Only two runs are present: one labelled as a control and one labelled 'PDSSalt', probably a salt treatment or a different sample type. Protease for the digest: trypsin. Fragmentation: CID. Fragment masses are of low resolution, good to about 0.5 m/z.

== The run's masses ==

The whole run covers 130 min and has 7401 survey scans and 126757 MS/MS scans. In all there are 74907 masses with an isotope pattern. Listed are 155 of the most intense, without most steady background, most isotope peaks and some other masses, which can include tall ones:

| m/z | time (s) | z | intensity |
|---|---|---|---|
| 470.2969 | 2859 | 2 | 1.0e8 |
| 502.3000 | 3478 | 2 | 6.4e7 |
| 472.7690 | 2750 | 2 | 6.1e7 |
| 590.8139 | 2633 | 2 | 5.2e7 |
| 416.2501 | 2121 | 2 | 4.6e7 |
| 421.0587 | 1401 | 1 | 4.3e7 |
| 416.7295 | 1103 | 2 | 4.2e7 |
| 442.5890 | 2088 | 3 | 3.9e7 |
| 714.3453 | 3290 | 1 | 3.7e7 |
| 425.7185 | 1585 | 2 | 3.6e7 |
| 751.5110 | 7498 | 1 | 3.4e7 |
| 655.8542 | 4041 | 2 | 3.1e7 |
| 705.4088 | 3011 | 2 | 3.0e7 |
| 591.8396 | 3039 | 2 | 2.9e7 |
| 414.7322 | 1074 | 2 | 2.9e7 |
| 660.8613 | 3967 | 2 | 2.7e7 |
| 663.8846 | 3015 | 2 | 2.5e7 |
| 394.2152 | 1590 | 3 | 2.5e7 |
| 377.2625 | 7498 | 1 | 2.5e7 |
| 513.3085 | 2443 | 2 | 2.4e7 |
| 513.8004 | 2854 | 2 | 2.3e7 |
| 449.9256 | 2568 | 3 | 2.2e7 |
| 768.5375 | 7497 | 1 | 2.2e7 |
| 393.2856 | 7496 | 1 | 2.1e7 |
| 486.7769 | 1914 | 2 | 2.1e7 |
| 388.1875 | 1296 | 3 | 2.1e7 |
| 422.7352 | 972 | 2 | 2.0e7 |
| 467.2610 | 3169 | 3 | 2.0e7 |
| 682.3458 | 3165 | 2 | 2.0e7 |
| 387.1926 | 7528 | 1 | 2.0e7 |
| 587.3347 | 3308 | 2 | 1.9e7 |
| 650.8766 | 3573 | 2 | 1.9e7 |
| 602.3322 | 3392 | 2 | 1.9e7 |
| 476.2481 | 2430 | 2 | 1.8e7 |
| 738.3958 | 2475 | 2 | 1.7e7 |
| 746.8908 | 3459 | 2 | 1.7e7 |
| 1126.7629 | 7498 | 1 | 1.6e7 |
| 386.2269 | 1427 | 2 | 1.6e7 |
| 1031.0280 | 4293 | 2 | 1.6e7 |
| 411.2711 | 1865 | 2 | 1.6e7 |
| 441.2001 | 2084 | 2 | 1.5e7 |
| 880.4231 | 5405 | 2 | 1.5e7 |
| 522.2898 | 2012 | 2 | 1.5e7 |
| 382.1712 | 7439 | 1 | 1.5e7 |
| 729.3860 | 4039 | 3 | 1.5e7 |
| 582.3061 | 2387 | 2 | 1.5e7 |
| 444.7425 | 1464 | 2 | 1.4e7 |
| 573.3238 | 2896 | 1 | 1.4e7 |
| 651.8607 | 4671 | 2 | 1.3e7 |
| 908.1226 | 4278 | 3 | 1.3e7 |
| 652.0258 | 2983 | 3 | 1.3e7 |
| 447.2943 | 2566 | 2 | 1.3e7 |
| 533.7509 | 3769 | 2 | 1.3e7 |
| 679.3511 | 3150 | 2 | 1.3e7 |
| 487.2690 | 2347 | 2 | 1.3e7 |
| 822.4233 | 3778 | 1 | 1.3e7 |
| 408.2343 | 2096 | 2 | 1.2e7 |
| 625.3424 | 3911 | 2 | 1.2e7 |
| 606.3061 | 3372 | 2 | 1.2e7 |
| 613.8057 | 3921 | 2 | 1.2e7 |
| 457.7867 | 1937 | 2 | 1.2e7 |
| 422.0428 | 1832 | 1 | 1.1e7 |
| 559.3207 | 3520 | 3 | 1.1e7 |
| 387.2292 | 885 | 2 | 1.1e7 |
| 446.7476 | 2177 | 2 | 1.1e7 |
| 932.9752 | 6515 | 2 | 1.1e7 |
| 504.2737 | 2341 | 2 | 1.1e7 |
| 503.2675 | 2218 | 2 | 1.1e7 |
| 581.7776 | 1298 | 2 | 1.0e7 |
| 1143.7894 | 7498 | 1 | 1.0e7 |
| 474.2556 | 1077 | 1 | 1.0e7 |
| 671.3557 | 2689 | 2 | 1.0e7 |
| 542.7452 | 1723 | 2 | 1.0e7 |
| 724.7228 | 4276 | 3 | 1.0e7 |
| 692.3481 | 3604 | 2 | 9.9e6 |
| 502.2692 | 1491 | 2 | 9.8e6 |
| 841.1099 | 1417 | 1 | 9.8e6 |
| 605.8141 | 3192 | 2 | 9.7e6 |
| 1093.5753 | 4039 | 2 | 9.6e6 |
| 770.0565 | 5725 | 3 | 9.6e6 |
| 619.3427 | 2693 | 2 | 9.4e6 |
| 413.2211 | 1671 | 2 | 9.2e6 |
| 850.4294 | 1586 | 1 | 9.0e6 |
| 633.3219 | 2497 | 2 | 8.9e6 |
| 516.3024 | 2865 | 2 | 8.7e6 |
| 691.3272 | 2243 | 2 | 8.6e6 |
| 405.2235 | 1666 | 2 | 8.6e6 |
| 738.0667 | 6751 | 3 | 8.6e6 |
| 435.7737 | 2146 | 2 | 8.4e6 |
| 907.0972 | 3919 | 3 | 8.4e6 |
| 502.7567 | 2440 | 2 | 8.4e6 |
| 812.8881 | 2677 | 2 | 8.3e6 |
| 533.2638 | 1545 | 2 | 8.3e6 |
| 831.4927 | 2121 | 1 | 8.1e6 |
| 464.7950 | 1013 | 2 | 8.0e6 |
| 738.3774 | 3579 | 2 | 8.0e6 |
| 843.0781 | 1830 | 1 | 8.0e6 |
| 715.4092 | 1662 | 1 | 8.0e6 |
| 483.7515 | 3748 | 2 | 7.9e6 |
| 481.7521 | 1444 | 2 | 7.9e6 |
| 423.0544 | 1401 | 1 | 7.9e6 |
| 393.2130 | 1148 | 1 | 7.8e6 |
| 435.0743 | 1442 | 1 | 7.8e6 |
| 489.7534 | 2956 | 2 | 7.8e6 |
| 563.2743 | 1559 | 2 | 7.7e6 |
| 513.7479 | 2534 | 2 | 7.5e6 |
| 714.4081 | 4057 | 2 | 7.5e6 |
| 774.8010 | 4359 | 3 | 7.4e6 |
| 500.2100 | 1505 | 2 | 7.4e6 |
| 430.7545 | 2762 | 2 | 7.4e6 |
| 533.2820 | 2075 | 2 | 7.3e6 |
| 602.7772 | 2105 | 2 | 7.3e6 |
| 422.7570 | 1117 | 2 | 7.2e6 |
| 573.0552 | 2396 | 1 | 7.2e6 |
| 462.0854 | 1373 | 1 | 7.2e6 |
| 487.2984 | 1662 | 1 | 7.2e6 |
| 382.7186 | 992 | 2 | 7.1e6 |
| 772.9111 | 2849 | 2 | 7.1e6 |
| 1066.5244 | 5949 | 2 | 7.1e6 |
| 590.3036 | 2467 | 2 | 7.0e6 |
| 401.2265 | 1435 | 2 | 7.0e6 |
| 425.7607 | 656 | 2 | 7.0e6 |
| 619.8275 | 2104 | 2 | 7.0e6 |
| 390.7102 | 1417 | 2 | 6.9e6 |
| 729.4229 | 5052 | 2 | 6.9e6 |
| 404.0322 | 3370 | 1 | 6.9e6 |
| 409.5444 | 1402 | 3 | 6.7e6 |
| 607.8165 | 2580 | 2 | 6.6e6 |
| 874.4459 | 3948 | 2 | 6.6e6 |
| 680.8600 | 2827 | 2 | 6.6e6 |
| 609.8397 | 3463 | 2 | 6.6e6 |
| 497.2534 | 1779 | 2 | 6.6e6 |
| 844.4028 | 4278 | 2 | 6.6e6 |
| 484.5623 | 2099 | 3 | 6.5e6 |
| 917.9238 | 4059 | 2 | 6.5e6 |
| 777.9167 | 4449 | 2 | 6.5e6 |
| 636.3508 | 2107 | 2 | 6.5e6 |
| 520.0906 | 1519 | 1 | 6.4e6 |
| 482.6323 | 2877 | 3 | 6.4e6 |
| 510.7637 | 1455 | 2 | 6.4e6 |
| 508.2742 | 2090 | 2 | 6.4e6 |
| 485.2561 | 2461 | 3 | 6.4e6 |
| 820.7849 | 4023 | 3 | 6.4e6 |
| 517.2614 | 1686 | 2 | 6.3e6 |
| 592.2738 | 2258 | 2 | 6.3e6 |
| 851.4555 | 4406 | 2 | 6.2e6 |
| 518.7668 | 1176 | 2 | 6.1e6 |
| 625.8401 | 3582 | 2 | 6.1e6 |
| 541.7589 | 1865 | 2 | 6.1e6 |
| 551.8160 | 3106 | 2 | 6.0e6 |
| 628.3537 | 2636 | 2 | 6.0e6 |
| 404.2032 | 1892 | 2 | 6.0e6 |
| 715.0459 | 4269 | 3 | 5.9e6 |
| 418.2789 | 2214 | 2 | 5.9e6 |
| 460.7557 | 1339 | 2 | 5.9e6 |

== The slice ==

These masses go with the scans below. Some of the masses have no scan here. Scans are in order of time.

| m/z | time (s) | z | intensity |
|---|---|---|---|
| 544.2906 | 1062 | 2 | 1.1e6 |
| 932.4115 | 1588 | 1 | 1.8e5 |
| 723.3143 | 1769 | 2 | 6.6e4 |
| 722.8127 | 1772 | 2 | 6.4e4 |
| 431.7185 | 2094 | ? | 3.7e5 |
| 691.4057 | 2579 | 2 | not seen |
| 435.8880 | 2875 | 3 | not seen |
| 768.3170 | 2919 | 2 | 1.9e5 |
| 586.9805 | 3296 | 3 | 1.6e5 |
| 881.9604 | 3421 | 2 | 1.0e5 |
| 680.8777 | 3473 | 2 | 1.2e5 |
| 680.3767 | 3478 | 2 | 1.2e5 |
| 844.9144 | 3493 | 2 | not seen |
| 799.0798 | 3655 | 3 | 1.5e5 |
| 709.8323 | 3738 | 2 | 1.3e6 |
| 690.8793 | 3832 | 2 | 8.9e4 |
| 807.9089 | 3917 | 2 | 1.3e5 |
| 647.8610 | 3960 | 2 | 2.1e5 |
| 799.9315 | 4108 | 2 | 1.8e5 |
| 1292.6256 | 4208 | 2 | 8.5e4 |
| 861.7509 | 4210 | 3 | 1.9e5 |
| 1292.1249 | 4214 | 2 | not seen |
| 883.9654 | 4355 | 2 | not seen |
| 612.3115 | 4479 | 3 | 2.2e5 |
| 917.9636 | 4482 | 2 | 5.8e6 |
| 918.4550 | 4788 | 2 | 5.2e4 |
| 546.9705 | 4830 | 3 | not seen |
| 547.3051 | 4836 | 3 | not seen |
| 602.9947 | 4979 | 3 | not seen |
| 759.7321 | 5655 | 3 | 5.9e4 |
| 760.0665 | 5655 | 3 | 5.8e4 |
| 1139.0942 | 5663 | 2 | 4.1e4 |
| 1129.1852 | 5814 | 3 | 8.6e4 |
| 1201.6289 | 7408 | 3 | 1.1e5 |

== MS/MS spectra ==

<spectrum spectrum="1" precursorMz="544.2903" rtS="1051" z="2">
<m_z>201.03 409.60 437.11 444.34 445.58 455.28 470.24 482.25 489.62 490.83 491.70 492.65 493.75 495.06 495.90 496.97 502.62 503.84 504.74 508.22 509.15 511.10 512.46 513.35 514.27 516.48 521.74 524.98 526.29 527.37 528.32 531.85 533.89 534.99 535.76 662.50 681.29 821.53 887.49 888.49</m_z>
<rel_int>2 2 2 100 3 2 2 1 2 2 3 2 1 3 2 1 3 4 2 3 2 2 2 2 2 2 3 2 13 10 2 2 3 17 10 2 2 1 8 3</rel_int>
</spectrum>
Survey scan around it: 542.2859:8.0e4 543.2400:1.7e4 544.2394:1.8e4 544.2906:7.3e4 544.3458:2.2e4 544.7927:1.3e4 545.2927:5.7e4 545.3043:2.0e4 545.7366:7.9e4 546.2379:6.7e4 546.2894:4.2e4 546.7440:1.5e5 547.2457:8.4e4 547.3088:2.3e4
Fragment annotation: 662.50: y8, 887.49: y11, 444.34: y11++, 201.03: b2, 534.99: parent-H2O++, 888.49: y11 iso1
Sequences that fit:
1. VTPGAASAAAGSK	0.65
2. VTPGASSAAAGAK	0.25
The evidence is split between these peptides.

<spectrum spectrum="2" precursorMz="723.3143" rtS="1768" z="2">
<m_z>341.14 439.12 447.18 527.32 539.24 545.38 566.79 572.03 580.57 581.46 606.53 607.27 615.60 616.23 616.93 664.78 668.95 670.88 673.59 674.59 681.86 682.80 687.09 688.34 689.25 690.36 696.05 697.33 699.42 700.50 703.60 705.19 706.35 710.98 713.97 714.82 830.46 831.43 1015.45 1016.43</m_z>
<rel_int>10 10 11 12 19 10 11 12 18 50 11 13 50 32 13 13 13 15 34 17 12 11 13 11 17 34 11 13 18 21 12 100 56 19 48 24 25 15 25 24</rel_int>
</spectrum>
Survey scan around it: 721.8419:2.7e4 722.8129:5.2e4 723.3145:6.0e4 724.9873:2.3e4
Fragment annotation: 539.24: y5, 699.42: y6, 830.46: y7, 1015.45: y9, 616.23: y11++, 673.59: y12++, 713.97: parent-H2O++, 831.43: y7 iso1
Sequences that fit:
1. VDSQGQMC[Carbamidomethyl]GSTFK via the M+1 peak	0.99

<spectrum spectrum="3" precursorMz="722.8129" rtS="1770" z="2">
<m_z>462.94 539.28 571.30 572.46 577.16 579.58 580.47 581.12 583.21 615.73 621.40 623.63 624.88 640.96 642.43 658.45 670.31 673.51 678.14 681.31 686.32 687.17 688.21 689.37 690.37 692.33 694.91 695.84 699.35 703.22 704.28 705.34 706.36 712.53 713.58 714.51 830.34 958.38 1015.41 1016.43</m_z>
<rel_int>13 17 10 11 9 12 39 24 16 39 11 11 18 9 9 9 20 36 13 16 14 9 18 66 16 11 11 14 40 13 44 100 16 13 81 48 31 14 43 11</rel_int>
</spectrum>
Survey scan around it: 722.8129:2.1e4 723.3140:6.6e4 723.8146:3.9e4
Fragment annotation: 539.28: y5, 699.35: y6, 830.34: y7, 958.38: y8, 1015.41: y9, 572.46: y10++, 615.73: y11++, 673.51: y12++, 681.31: y6-H2O, 713.58: parent-H2O++, 1016.43: y9 iso1
Sequences that fit:
1. VDSQGQMC[Carbamidomethyl]GSTFK	0.99

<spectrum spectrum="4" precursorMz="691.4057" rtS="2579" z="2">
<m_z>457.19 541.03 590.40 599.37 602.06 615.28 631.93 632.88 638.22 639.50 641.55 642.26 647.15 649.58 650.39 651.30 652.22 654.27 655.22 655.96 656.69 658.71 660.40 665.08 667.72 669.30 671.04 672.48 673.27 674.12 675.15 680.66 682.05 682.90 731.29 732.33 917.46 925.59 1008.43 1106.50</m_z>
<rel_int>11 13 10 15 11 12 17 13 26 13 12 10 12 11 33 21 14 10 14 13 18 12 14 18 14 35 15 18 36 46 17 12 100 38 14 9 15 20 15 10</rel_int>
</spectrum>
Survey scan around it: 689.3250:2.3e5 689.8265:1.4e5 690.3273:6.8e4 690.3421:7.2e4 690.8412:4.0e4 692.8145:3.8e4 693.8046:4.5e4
Fragment annotation: 731.29: y7, 925.59: y9, 599.37: y12++, 457.19: b5, 682.05: parent-H2O++
Sequences that fit:
1. IAQGSPPLVVSSVK	0.60

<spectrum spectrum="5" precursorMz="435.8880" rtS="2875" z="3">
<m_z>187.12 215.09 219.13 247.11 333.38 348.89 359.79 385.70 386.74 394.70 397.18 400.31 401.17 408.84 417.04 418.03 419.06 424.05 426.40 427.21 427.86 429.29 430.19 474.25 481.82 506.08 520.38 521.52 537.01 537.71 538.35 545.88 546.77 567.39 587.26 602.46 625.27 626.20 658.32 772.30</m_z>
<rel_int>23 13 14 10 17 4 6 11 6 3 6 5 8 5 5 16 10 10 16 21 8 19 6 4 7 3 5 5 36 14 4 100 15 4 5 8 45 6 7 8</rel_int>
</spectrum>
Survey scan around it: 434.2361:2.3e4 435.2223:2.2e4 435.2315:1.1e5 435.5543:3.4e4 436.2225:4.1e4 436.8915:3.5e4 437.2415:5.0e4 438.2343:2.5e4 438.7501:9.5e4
Fragment annotation: 359.79: y6++, 424.05: y7++, 481.82: y8++, 545.88: y9++, 602.46: y10++, 215.09: b2, 587.26: b5, 537.01: y9-H2O++, 187.12: a2
Sequences that fit:
1. TLQDELSSHFK via the M+1 peak	0.99

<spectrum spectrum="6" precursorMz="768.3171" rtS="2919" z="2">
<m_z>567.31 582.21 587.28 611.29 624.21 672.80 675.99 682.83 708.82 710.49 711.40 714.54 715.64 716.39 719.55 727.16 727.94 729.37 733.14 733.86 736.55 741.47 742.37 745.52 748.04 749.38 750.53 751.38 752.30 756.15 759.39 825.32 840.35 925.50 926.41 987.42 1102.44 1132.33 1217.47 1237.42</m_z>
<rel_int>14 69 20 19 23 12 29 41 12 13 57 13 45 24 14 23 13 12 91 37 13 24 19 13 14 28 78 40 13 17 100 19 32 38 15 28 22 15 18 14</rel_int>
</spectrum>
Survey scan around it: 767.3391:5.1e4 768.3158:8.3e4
Fragment annotation: 567.31: y4, 624.21: y5, 711.40: y6, 840.35: y7, 987.42: y8, 1102.44: y9, 1217.47: y10, 682.83: y11++, 825.32: b7, 1132.33: b10, 759.39: parent-H2O++
Sequences that fit:
1. GNFDDFESGYEQK	0.99

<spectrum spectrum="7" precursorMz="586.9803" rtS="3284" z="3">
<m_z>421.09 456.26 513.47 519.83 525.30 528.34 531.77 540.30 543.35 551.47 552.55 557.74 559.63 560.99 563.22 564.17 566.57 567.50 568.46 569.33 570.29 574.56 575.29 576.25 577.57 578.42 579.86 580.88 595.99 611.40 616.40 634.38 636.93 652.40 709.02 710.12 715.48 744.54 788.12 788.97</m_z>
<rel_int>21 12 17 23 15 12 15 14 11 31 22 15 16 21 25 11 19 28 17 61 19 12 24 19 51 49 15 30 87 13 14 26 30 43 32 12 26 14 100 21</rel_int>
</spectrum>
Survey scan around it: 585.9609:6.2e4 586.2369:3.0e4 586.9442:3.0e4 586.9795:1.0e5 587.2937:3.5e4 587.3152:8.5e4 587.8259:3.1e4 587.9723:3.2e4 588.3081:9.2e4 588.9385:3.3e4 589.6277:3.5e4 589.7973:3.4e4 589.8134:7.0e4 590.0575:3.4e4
Fragment annotation: 528.34: y5, 531.77: y9++, 567.50: y10++, 595.99: y11++, 652.40: y12++, 744.54: y14++, 788.12: y15++, 456.26: b5, 569.33: b6, 616.40: b12++, 709.02: y13++ or b14++, 570.29: b6 iso1
Sequences that fit:
1. ALSALLGAYHYAGQPAR	0.99

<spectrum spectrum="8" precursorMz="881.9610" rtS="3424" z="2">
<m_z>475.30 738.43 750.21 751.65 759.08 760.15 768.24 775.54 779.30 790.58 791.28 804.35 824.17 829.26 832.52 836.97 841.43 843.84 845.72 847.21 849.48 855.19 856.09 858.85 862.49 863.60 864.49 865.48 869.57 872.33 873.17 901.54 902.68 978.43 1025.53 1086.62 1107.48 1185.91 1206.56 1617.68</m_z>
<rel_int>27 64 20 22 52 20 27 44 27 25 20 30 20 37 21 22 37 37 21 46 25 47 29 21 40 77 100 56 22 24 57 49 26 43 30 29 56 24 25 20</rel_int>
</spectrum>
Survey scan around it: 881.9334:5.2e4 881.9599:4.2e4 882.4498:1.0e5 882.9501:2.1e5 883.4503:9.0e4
Fragment annotation: 738.43: y7, 901.54: y8, 1086.62: y10, 759.08: y13++, 862.49: b7, 1025.53: b8, 873.17: parent-H2O++, 902.68: y8 iso1
Sequences that fit:
1. FVWDEGKYPVNAPLK	0.90

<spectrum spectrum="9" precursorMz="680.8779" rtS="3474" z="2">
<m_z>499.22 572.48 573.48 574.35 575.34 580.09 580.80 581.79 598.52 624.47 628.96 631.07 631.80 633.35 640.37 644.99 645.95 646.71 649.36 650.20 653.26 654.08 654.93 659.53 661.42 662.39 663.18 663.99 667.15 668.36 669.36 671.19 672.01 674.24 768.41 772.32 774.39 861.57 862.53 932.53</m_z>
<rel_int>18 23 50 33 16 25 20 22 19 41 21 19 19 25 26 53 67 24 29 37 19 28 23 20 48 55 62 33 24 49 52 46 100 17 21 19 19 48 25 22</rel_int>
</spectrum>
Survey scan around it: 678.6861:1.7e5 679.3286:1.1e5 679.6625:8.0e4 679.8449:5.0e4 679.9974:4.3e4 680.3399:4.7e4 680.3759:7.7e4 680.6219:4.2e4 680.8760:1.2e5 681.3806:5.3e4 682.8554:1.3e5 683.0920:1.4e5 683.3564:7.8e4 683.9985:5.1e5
Fragment annotation: 661.42: y6, 774.39: y7, 861.57: y8, 932.53: y9, 644.99: y12++, 499.22: b5, 768.41: b8-H2O, 671.19: parent-H2O++, 862.53: y8 iso1
Sequences that fit:
1. AELNASISNLISK via the M+1 peak	0.99

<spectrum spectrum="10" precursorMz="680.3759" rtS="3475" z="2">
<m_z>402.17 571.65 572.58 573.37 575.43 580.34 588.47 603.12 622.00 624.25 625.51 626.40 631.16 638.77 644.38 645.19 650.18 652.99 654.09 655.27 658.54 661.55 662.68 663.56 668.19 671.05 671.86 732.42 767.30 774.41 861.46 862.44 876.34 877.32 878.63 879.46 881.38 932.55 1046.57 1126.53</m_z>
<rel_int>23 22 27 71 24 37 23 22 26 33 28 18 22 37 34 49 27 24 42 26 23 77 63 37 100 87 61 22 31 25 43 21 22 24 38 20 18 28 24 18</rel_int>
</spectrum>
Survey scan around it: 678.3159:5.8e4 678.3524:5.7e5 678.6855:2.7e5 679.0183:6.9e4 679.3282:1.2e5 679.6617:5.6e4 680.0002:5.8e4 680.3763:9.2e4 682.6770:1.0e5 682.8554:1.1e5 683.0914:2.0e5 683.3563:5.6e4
Fragment annotation: 661.55: y6, 774.41: y7, 861.46: y8, 932.55: y9, 1046.57: y10, 580.34: y11++, 645.19: y12++, 1126.53: b11, 671.05: parent-H2O++, 862.44: y8 iso1
Sequences that fit:
1. AELNASISNLISK	0.98

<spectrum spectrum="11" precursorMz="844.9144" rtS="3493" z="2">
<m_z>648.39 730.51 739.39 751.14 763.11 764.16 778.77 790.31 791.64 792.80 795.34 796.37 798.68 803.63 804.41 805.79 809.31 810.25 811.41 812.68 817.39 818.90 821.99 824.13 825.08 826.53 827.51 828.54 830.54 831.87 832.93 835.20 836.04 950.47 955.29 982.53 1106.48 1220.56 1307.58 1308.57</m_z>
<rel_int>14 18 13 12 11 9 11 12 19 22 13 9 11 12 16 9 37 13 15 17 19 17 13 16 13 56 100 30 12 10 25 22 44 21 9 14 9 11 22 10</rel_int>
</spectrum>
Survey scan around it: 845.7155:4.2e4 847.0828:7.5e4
Fragment annotation: 950.47: y8, 1106.48: y10, 1220.56: y12, 1307.58: y13, 739.39: b10, 836.04: parent-H2O++, 1308.57: y13 iso1
Sequences that fit:
1. PAAAASGGGVADAEELFR	0.90

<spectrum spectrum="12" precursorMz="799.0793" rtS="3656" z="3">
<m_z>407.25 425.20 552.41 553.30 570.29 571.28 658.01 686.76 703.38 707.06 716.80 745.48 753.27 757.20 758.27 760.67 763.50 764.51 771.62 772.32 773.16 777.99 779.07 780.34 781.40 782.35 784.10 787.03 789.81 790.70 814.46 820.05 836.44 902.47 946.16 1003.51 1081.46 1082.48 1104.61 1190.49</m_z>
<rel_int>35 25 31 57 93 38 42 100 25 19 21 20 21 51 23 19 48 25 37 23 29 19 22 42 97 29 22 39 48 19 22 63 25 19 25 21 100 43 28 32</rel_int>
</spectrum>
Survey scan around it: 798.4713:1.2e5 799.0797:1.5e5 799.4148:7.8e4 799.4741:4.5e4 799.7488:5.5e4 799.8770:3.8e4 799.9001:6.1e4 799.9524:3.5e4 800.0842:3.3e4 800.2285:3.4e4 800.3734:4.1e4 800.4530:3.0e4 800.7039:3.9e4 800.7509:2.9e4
Fragment annotation: 703.38: y6, 902.47: y8, 1003.51: y9, 1104.61: y10, 658.01: y12++, 771.62: y15++, 820.05: y16++, 946.16: y18++, 757.20: b6, 1081.46: b10, 814.46: y7-NH3, 836.44: b7-H2O, 758.27: b6 iso1, 1082.48: b10 iso1
Sequences that fit:
1. [Gln->pyro-Glu]-QFFVDHPGAVPITTAQGEELKK	0.90

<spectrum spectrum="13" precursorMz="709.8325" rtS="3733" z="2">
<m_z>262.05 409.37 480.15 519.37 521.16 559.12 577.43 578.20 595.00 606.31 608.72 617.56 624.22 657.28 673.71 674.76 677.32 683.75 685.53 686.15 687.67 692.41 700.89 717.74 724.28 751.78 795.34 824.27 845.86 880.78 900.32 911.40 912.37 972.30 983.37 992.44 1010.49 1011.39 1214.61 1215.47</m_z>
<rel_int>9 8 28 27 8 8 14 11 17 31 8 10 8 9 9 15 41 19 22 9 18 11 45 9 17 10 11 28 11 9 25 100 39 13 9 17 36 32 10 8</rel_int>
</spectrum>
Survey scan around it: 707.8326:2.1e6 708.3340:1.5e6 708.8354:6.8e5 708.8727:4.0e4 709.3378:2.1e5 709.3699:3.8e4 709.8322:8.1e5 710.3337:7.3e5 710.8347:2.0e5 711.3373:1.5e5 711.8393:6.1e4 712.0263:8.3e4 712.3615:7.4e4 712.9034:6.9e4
Fragment annotation: 519.37: y5, 606.31: y6, 677.32: y7, 824.27: y8, 911.40: y9, 1010.49: y10, 1214.61: y12, 262.05: b3, 409.37: b4, 900.32: b9, 992.44: y10-H2O, 577.43: b6-H2O, 724.28: b7-H2O, 795.34: b8-H2O, 480.15: a5, 700.89: parent-H2O++, 912.37: y9 iso1, 1215.47: y12 iso1
Sequences that fit:
1. GFGFVSFASGEDAK	0.99

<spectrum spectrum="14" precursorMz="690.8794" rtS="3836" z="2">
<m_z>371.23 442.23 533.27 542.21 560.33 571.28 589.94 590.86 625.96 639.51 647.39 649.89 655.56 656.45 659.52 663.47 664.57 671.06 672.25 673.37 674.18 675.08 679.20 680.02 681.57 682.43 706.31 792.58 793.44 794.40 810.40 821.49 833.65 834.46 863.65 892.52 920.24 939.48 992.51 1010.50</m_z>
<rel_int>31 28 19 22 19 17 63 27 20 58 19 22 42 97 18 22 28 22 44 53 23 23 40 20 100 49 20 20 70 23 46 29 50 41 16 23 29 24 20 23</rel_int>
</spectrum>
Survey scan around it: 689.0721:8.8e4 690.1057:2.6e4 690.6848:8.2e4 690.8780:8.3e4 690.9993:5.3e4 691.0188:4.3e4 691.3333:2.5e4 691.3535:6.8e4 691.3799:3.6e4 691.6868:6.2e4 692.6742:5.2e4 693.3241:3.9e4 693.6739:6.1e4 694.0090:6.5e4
Fragment annotation: 371.23: y3, 442.23: y4, 571.28: y5, 821.49: y7, 560.33: b5, 647.39: b6, 810.40: b7, 939.48: b8, 1010.50: b9, 992.51: b9-H2O, 681.57: parent-H2O++
Sequences that fit:
1. SIVFLSYEAPVR	0.99

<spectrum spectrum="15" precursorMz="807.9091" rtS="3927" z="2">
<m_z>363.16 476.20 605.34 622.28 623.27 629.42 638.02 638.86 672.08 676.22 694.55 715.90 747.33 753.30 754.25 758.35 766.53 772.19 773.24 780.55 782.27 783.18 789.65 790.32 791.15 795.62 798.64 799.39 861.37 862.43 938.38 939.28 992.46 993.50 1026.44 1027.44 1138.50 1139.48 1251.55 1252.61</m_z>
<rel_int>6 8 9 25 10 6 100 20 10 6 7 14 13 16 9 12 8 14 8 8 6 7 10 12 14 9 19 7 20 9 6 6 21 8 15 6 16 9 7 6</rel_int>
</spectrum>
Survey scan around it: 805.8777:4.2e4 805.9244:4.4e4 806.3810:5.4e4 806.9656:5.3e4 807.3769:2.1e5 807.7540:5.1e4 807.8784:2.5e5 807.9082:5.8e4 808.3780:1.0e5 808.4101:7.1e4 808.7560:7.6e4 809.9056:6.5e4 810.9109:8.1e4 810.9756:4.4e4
Fragment annotation: 1026.44: y10, 715.90: y14++, 476.20: b5, 629.42: b7-NH3, 1027.44: y10 iso1
Sequences that fit:
1. LAFGSLGDSFSATSVR	0.60

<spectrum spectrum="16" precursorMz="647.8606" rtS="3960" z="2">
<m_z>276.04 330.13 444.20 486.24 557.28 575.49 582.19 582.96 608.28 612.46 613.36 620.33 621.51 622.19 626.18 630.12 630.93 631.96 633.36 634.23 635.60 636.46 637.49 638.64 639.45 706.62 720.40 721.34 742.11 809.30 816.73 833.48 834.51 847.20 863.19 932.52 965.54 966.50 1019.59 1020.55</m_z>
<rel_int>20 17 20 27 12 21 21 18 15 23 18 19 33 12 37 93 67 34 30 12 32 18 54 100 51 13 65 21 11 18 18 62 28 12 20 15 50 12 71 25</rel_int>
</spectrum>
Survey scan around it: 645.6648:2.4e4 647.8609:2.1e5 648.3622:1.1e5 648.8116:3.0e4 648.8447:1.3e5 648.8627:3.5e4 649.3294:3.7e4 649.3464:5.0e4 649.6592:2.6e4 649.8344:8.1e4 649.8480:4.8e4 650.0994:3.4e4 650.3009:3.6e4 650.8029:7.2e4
Fragment annotation: 330.13: y3, 486.24: y4, 633.36: y5, 720.40: y6, 833.48: y7, 932.52: y8, 1019.59: y9, 276.04: b2, 809.30: b7, 965.54: b8, 444.20: b4-H2O, 557.28: b5-H2O, 638.64: parent-H2O++, 634.23: y5 iso1, 721.34: y6 iso1, 834.51: y7 iso1, 966.50: b8 iso1, 1020.55: y9 iso1
Sequences that fit:
1. FQSVISFRPTL	0.99

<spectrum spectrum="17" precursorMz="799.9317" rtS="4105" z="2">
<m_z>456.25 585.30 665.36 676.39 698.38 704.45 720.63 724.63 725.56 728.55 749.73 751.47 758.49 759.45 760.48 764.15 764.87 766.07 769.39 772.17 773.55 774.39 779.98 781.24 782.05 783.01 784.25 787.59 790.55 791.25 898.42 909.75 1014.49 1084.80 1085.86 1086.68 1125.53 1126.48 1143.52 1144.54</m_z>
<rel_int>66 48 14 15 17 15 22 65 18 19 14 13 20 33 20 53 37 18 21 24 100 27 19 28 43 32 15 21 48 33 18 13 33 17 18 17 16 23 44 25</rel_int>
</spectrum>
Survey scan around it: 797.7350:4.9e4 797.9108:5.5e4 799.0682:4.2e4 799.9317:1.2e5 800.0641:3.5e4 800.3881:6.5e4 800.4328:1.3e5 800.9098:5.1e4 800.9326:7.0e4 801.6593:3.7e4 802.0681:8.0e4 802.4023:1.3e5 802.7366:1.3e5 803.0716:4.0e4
Fragment annotation: 456.25: y4, 585.30: y5, 698.38: y6, 769.39: y7, 898.42: y8, 1014.49: b10, 1143.52: b11, 1126.48: b11-NH3, 1125.53: b11-H2O or y10-NH3, 790.55: parent-H2O++, 1144.54: b11 iso1
Sequences that fit:
1. GNSVVMIEALEPIAR	0.90

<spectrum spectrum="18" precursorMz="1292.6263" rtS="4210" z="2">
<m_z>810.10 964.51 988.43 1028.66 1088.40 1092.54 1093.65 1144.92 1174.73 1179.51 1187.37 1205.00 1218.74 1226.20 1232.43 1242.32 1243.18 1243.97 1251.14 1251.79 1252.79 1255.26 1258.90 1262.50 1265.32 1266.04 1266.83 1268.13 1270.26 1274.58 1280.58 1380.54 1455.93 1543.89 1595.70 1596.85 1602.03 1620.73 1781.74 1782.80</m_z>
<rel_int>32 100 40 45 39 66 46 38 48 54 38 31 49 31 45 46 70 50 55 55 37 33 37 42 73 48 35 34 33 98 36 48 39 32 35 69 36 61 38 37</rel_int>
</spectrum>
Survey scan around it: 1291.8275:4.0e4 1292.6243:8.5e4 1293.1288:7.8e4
Fragment annotation: 964.51: y9, 1092.54: y11, 1179.51: y12, 1280.58: y13, 1595.70: y16, 1781.74: y18, 988.43: b9, 1093.65: y11 iso1, 1782.80: y18 iso1
Sequences that fit:
1. VAEELIFGESEVTSGASSDLSQATR via the M+1 peak	0.90

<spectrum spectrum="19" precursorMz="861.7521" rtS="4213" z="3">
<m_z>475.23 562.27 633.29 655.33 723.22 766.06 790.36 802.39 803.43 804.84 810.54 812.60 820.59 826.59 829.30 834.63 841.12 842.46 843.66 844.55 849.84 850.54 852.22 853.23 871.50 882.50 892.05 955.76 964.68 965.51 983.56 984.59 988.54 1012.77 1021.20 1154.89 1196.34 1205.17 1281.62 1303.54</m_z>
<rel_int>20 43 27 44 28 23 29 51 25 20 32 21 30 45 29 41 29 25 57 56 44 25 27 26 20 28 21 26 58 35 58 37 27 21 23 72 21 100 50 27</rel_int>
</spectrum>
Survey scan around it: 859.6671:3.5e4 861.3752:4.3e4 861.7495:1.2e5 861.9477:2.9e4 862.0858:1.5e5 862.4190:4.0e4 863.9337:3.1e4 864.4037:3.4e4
Fragment annotation: 475.23: y4, 562.27: y5, 790.36: y7, 655.33: b6, 802.39: b7, 988.54: b9, 1303.54: b12, 810.54: b16++, 1154.89: b23++, 1205.17: b24++, 882.50: y18-H2O++, 766.06: b15-H2O++, 964.68: y19++ or y9, 803.43: b7 iso1
Sequences that fit:
1. VAEELIFGESEVTSGASSDLSQATR	0.90

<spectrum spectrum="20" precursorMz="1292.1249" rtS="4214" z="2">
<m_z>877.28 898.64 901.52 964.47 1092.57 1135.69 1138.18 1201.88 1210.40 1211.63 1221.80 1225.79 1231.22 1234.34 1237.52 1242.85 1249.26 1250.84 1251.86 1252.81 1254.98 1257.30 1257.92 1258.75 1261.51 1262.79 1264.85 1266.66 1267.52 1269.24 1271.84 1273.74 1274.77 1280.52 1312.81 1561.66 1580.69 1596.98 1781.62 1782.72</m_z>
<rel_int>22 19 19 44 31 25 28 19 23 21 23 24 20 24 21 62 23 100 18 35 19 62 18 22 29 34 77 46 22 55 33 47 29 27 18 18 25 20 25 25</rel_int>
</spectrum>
Fragment annotation: 877.28: y8, 964.47: y9, 1092.57: y11, 1280.52: y13, 1781.62: y18, 1242.85: y24++, 1782.72: y18 iso1
Sequences that fit:
1. VAEELIFGESEVTSGASSDLSQATR	0.90

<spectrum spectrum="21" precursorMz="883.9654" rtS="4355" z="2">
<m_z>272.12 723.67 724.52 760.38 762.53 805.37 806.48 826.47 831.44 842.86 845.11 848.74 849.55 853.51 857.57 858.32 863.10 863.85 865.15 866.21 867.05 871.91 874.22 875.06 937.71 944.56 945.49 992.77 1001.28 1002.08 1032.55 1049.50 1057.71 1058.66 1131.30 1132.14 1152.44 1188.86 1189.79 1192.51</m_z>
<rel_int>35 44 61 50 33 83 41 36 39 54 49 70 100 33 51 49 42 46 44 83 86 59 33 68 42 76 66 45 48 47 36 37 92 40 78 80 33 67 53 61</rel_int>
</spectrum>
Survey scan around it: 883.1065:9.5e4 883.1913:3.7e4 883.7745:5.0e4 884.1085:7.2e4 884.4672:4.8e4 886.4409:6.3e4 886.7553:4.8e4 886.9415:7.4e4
Fragment annotation: 805.37: y7, 1032.55: y9, 1192.51: y10, 875.06: parent-H2O++, 806.48: y7 iso1
Sequences that fit:
1. FINTVC[Carbamidomethyl]NIPSVSLFR	0.90

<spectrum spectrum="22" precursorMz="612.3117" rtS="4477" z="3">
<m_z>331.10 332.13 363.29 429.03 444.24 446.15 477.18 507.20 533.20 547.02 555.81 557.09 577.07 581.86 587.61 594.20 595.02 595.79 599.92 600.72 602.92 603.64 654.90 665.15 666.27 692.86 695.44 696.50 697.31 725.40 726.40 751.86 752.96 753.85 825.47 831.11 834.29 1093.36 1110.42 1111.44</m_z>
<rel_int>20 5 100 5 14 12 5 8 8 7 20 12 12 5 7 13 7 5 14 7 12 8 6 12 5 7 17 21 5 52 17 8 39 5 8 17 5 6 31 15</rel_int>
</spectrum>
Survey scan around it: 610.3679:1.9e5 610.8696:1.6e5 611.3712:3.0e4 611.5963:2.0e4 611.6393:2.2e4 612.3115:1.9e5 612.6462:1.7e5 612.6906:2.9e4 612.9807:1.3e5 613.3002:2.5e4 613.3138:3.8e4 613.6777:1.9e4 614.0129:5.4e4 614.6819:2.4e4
Fragment annotation: 331.10: y3, 444.24: y4, 725.40: y7, 363.29: y7++, 695.44: y13++, 751.86: y14++, 825.47: y15++, 446.15: b4, 533.20: b5, 834.29: b8, 1110.42: b10, 555.81: b10++, 696.50: b13++, 752.96: b14++, 1093.36: b10-NH3, 726.40: y7 iso1, 1111.44: b10 iso1
Sequences that fit:
1. ANFLSADDFEPALIPSK	0.99

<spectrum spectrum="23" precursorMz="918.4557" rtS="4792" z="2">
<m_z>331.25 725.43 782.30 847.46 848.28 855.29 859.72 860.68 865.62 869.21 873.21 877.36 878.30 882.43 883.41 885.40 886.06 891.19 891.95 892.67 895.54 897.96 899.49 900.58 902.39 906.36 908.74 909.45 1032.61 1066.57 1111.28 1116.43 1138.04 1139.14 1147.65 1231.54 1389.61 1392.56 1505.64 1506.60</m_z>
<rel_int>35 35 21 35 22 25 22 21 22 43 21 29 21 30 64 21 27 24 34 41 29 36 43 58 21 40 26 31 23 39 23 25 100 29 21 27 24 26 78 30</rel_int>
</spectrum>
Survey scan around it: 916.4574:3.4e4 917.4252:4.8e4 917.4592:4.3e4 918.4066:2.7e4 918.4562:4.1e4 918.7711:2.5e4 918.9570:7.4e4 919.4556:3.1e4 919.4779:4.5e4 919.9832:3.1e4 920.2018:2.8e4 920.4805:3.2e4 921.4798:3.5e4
Fragment annotation: 331.25: y3, 725.43: y7, 1116.43: y10, 1231.54: y11, 1389.61: y13, 883.41: y16++, 1111.28: b10, 1392.56: b13, 1505.64: b14, 909.45: parent-H2O++, 1506.60: b14 iso1
Sequences that fit:
1. AN[Deamidated]FLSADDFEPALIPSK	0.70

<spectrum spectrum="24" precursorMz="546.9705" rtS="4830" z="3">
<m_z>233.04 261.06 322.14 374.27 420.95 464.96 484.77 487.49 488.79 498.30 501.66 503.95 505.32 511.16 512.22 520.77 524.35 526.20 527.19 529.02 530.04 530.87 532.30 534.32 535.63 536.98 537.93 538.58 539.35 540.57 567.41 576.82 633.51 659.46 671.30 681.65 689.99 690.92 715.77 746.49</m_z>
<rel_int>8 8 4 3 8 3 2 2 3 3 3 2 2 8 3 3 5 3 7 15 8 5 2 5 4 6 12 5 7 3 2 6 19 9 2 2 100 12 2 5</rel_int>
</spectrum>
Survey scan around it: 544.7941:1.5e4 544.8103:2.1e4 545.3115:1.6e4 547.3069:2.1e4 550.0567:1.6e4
Fragment annotation: 524.35: y4, 671.30: y5, 576.82: y9++, 633.51: y10++, 689.99: y11++, 746.49: y12++, 261.06: b2, 374.27: b3, 484.77: b8++, 659.46: b11++
Sequences that fit:
1. FLLLRPDLFSDFR	0.99

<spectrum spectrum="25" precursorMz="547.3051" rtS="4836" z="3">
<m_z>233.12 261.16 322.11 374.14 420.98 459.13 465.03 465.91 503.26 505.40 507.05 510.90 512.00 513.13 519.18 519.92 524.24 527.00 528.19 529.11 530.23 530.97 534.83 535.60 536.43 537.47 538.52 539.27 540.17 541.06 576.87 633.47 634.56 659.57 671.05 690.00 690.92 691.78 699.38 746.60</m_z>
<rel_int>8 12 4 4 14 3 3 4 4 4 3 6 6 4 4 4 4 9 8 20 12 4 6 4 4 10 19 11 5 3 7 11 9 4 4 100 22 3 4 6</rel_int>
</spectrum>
Fragment annotation: 322.11: y2, 524.24: y4, 576.87: y9++, 633.47: y10++, 690.00: y11++, 746.60: y12++, 261.16: b2, 374.14: b3, 233.12: a2
Sequences that fit:
1. FLLLRPDLFSDFR via the M+1 peak	0.99

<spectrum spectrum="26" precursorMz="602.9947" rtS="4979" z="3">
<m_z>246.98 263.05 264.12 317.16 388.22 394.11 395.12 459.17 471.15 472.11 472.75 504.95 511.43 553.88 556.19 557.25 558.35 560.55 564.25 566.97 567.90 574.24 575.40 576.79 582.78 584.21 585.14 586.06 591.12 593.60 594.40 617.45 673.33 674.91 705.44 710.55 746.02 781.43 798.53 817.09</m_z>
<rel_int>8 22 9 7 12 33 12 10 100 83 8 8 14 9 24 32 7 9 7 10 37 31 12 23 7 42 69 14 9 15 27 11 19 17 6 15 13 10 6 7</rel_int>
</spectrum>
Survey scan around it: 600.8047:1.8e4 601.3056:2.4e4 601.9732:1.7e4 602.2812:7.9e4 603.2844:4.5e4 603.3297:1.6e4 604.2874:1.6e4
Fragment annotation: 317.16: y3, 388.22: y4, 459.17: y5, 574.24: y6, 673.33: y7, 511.43: b10++, 567.90: b11++, 617.45: b12++, 674.91: b13++, 710.55: b14++, 746.02: b15++, 817.09: b17++, 556.19: y6-H2O, 557.25: y6-NH3, 558.35: y6-NH3 iso1, 575.40: y6 iso1
Sequences that fit:
1. IDLTHAALDALVDAAAAR	0.90

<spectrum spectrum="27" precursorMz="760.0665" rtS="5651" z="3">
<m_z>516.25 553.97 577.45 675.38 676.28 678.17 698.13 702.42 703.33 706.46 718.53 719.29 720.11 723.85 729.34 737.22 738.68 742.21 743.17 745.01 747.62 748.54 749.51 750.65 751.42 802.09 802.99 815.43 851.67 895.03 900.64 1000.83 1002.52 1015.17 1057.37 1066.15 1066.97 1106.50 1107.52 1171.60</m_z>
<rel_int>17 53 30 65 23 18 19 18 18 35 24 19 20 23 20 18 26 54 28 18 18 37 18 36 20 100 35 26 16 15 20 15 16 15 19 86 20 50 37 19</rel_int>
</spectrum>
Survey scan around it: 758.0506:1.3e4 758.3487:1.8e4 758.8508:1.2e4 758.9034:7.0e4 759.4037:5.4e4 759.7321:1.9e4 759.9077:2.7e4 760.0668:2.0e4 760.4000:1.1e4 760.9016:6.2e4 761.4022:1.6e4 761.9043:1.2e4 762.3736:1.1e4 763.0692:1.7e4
Fragment annotation: 1106.50: y9, 553.97: y9++, 802.09: y14++, 851.67: y15++, 1015.17: y18++, 675.38: b6, 1171.60: b11, 1066.15: b19++, 577.45: b11-H2O++, 815.43: a8, 676.28: b6 iso1, 1107.52: y9 iso1
Sequences that fit:
1. TFVDLVPANTLPEEFLC[Carbamidomethyl]AIK via the M+1 peak	0.90

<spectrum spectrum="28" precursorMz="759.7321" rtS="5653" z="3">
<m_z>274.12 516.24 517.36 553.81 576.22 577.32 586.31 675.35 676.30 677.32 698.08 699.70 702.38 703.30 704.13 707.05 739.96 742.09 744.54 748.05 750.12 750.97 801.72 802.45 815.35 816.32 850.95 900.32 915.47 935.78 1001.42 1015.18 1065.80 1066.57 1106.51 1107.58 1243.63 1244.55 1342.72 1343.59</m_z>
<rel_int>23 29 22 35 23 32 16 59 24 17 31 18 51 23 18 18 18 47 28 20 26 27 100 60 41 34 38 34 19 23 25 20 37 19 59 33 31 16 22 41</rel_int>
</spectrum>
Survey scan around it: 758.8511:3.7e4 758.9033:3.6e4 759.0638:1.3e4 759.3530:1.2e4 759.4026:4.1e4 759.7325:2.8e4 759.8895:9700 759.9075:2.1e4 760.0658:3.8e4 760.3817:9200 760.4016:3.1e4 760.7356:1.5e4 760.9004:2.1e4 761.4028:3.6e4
Fragment annotation: 1106.51: y9, 553.81: y9++, 801.72: y14++, 1015.18: y18++, 576.22: b5, 675.35: b6, 699.70: b13++, 1065.80: b19++, 577.32: b11-H2O++, 586.31: b11++ or y5-H2O, 676.30: b6 iso1, 1107.58: y9 iso1
Sequences that fit:
1. TFVDLVPANTLPEEFLC[Carbamidomethyl]AIK	0.90

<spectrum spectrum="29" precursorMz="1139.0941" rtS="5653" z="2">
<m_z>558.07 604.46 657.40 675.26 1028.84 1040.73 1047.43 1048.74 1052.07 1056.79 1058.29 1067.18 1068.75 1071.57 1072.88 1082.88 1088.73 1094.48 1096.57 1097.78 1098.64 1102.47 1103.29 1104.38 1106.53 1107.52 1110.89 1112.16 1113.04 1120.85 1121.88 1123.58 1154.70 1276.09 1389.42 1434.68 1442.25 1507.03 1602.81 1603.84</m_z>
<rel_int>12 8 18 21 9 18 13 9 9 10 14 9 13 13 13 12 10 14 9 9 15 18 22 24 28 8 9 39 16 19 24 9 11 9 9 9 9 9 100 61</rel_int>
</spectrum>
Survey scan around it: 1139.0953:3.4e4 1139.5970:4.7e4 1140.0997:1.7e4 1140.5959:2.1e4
Fragment annotation: 604.46: y5, 1106.53: y9, 1434.68: y12, 1602.81: y14, 1088.73: y19++, 675.26: b6, 558.07: b5-H2O, 657.40: b6-H2O, 1154.70: b11-NH3, 1107.52: y9 iso1, 1603.84: y14 iso1
Sequences that fit:
1. TFVDLVPANTLPEEFLC[Carbamidomethyl]AIK	0.90

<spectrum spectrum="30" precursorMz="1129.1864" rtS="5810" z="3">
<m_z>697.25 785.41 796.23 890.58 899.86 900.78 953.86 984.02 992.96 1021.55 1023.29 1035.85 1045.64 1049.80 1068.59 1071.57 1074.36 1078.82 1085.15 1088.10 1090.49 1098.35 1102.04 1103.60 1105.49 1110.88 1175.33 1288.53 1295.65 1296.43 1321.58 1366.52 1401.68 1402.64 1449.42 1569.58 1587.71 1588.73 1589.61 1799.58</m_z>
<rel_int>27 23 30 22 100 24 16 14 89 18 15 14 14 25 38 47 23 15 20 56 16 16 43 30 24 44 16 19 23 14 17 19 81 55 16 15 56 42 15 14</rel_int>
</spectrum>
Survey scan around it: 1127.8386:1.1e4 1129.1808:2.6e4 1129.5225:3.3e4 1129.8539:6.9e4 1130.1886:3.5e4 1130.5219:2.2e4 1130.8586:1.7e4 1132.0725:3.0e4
Fragment annotation: 697.25: y5, 796.23: y6, 1023.29: y8, 1366.52: y11, 899.86: y15++, 992.96: y17++, 1049.80: y18++, 1321.58: y23++, 1175.33: b10, 1288.53: b11, 1401.68: b12, 1587.71: b14, 1295.65: b23++, 984.02: y17-H2O++, 785.41: b14-H2O++, 1588.73: b14 iso1
Sequences that fit:
1. YQLPNEDLDSLISVSTDEDLDNLVDEYDR	0.90

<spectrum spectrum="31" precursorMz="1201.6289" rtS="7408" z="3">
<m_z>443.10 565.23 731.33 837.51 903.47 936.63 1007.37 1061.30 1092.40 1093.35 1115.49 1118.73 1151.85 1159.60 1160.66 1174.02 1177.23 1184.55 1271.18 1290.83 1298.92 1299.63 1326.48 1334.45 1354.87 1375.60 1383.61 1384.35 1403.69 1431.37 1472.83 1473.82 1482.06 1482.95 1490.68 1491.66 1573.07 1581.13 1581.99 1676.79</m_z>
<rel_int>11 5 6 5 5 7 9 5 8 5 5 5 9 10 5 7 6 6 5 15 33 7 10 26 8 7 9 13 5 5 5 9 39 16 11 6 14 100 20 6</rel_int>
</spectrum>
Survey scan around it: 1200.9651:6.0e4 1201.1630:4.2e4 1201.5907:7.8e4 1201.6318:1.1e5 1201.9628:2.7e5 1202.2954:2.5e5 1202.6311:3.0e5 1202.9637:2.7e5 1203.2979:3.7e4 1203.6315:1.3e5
Fragment annotation: 731.33: y6, 903.47: y8, 1490.68: y13, 1676.79: y15, 1298.92: y24++, 1334.45: y25++, 1383.61: y26++, 1482.06: y28++, 1581.13: y30++, 443.10: b4, 837.51: b8, 1007.37: b10, 1403.69: b14, 1491.66: y13 iso1
Sequences that fit:
1. [Acetyl]-AEEAPTPVVAPVEAPTLVLGEPMDLMTALQLVMK	0.90

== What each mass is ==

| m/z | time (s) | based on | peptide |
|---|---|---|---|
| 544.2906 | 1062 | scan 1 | VTPGAASAAAGSK (uncertain) |
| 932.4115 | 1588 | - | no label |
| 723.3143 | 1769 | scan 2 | VDSQGQMC[Carbamidomethyl]GSTFK via the M+1 peak |
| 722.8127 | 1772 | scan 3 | VDSQGQMC[Carbamidomethyl]GSTFK |
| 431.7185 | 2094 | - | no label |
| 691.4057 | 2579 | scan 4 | IAQGSPPLVVSSVK (uncertain) |
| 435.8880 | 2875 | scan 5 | TLQDELSSHFK via the M+1 peak |
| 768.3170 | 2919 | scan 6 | GNFDDFESGYEQK |
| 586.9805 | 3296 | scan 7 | ALSALLGAYHYAGQPAR |
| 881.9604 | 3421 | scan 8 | FVWDEGKYPVNAPLK |
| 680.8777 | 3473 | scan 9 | AELNASISNLISK via the M+1 peak |
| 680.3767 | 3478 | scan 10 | AELNASISNLISK |
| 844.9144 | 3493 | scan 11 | PAAAASGGGVADAEELFR |
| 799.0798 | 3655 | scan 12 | [Gln->pyro-Glu]-QFFVDHPGAVPITTAQGEELKK |
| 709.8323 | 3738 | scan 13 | GFGFVSFASGEDAK |
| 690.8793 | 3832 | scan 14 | SIVFLSYEAPVR |
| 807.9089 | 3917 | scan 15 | LAFGSLGDSFSATSVR (uncertain) |
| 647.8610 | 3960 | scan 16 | FQSVISFRPTL |
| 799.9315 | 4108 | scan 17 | GNSVVMIEALEPIAR |
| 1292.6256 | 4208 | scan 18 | VAEELIFGESEVTSGASSDLSQATR via the M+1 peak |
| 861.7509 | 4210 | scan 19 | VAEELIFGESEVTSGASSDLSQATR |
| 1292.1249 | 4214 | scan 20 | VAEELIFGESEVTSGASSDLSQATR |
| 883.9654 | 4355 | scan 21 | FINTVC[Carbamidomethyl]NIPSVSLFR |
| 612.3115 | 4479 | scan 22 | ANFLSADDFEPALIPSK |
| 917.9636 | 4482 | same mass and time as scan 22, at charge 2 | ANFLSADDFEPALIPSK |
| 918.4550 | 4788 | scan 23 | AN[Deamidated]FLSADDFEPALIPSK (uncertain) |
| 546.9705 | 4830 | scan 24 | FLLLRPDLFSDFR |
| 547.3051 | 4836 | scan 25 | FLLLRPDLFSDFR via the M+1 peak |
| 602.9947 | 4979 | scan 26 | IDLTHAALDALVDAAAAR |
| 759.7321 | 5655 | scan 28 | TFVDLVPANTLPEEFLC[Carbamidomethyl]AIK |
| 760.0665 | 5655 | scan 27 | TFVDLVPANTLPEEFLC[Carbamidomethyl]AIK via the M+1 peak |
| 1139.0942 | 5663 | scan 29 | TFVDLVPANTLPEEFLC[Carbamidomethyl]AIK |
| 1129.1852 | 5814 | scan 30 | YQLPNEDLDSLISVSTDEDLDNLVDEYDR |
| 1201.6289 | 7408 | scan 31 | [Acetyl]-AEEAPTPVVAPVEAPTLVLGEPMDLMTALQLVMK |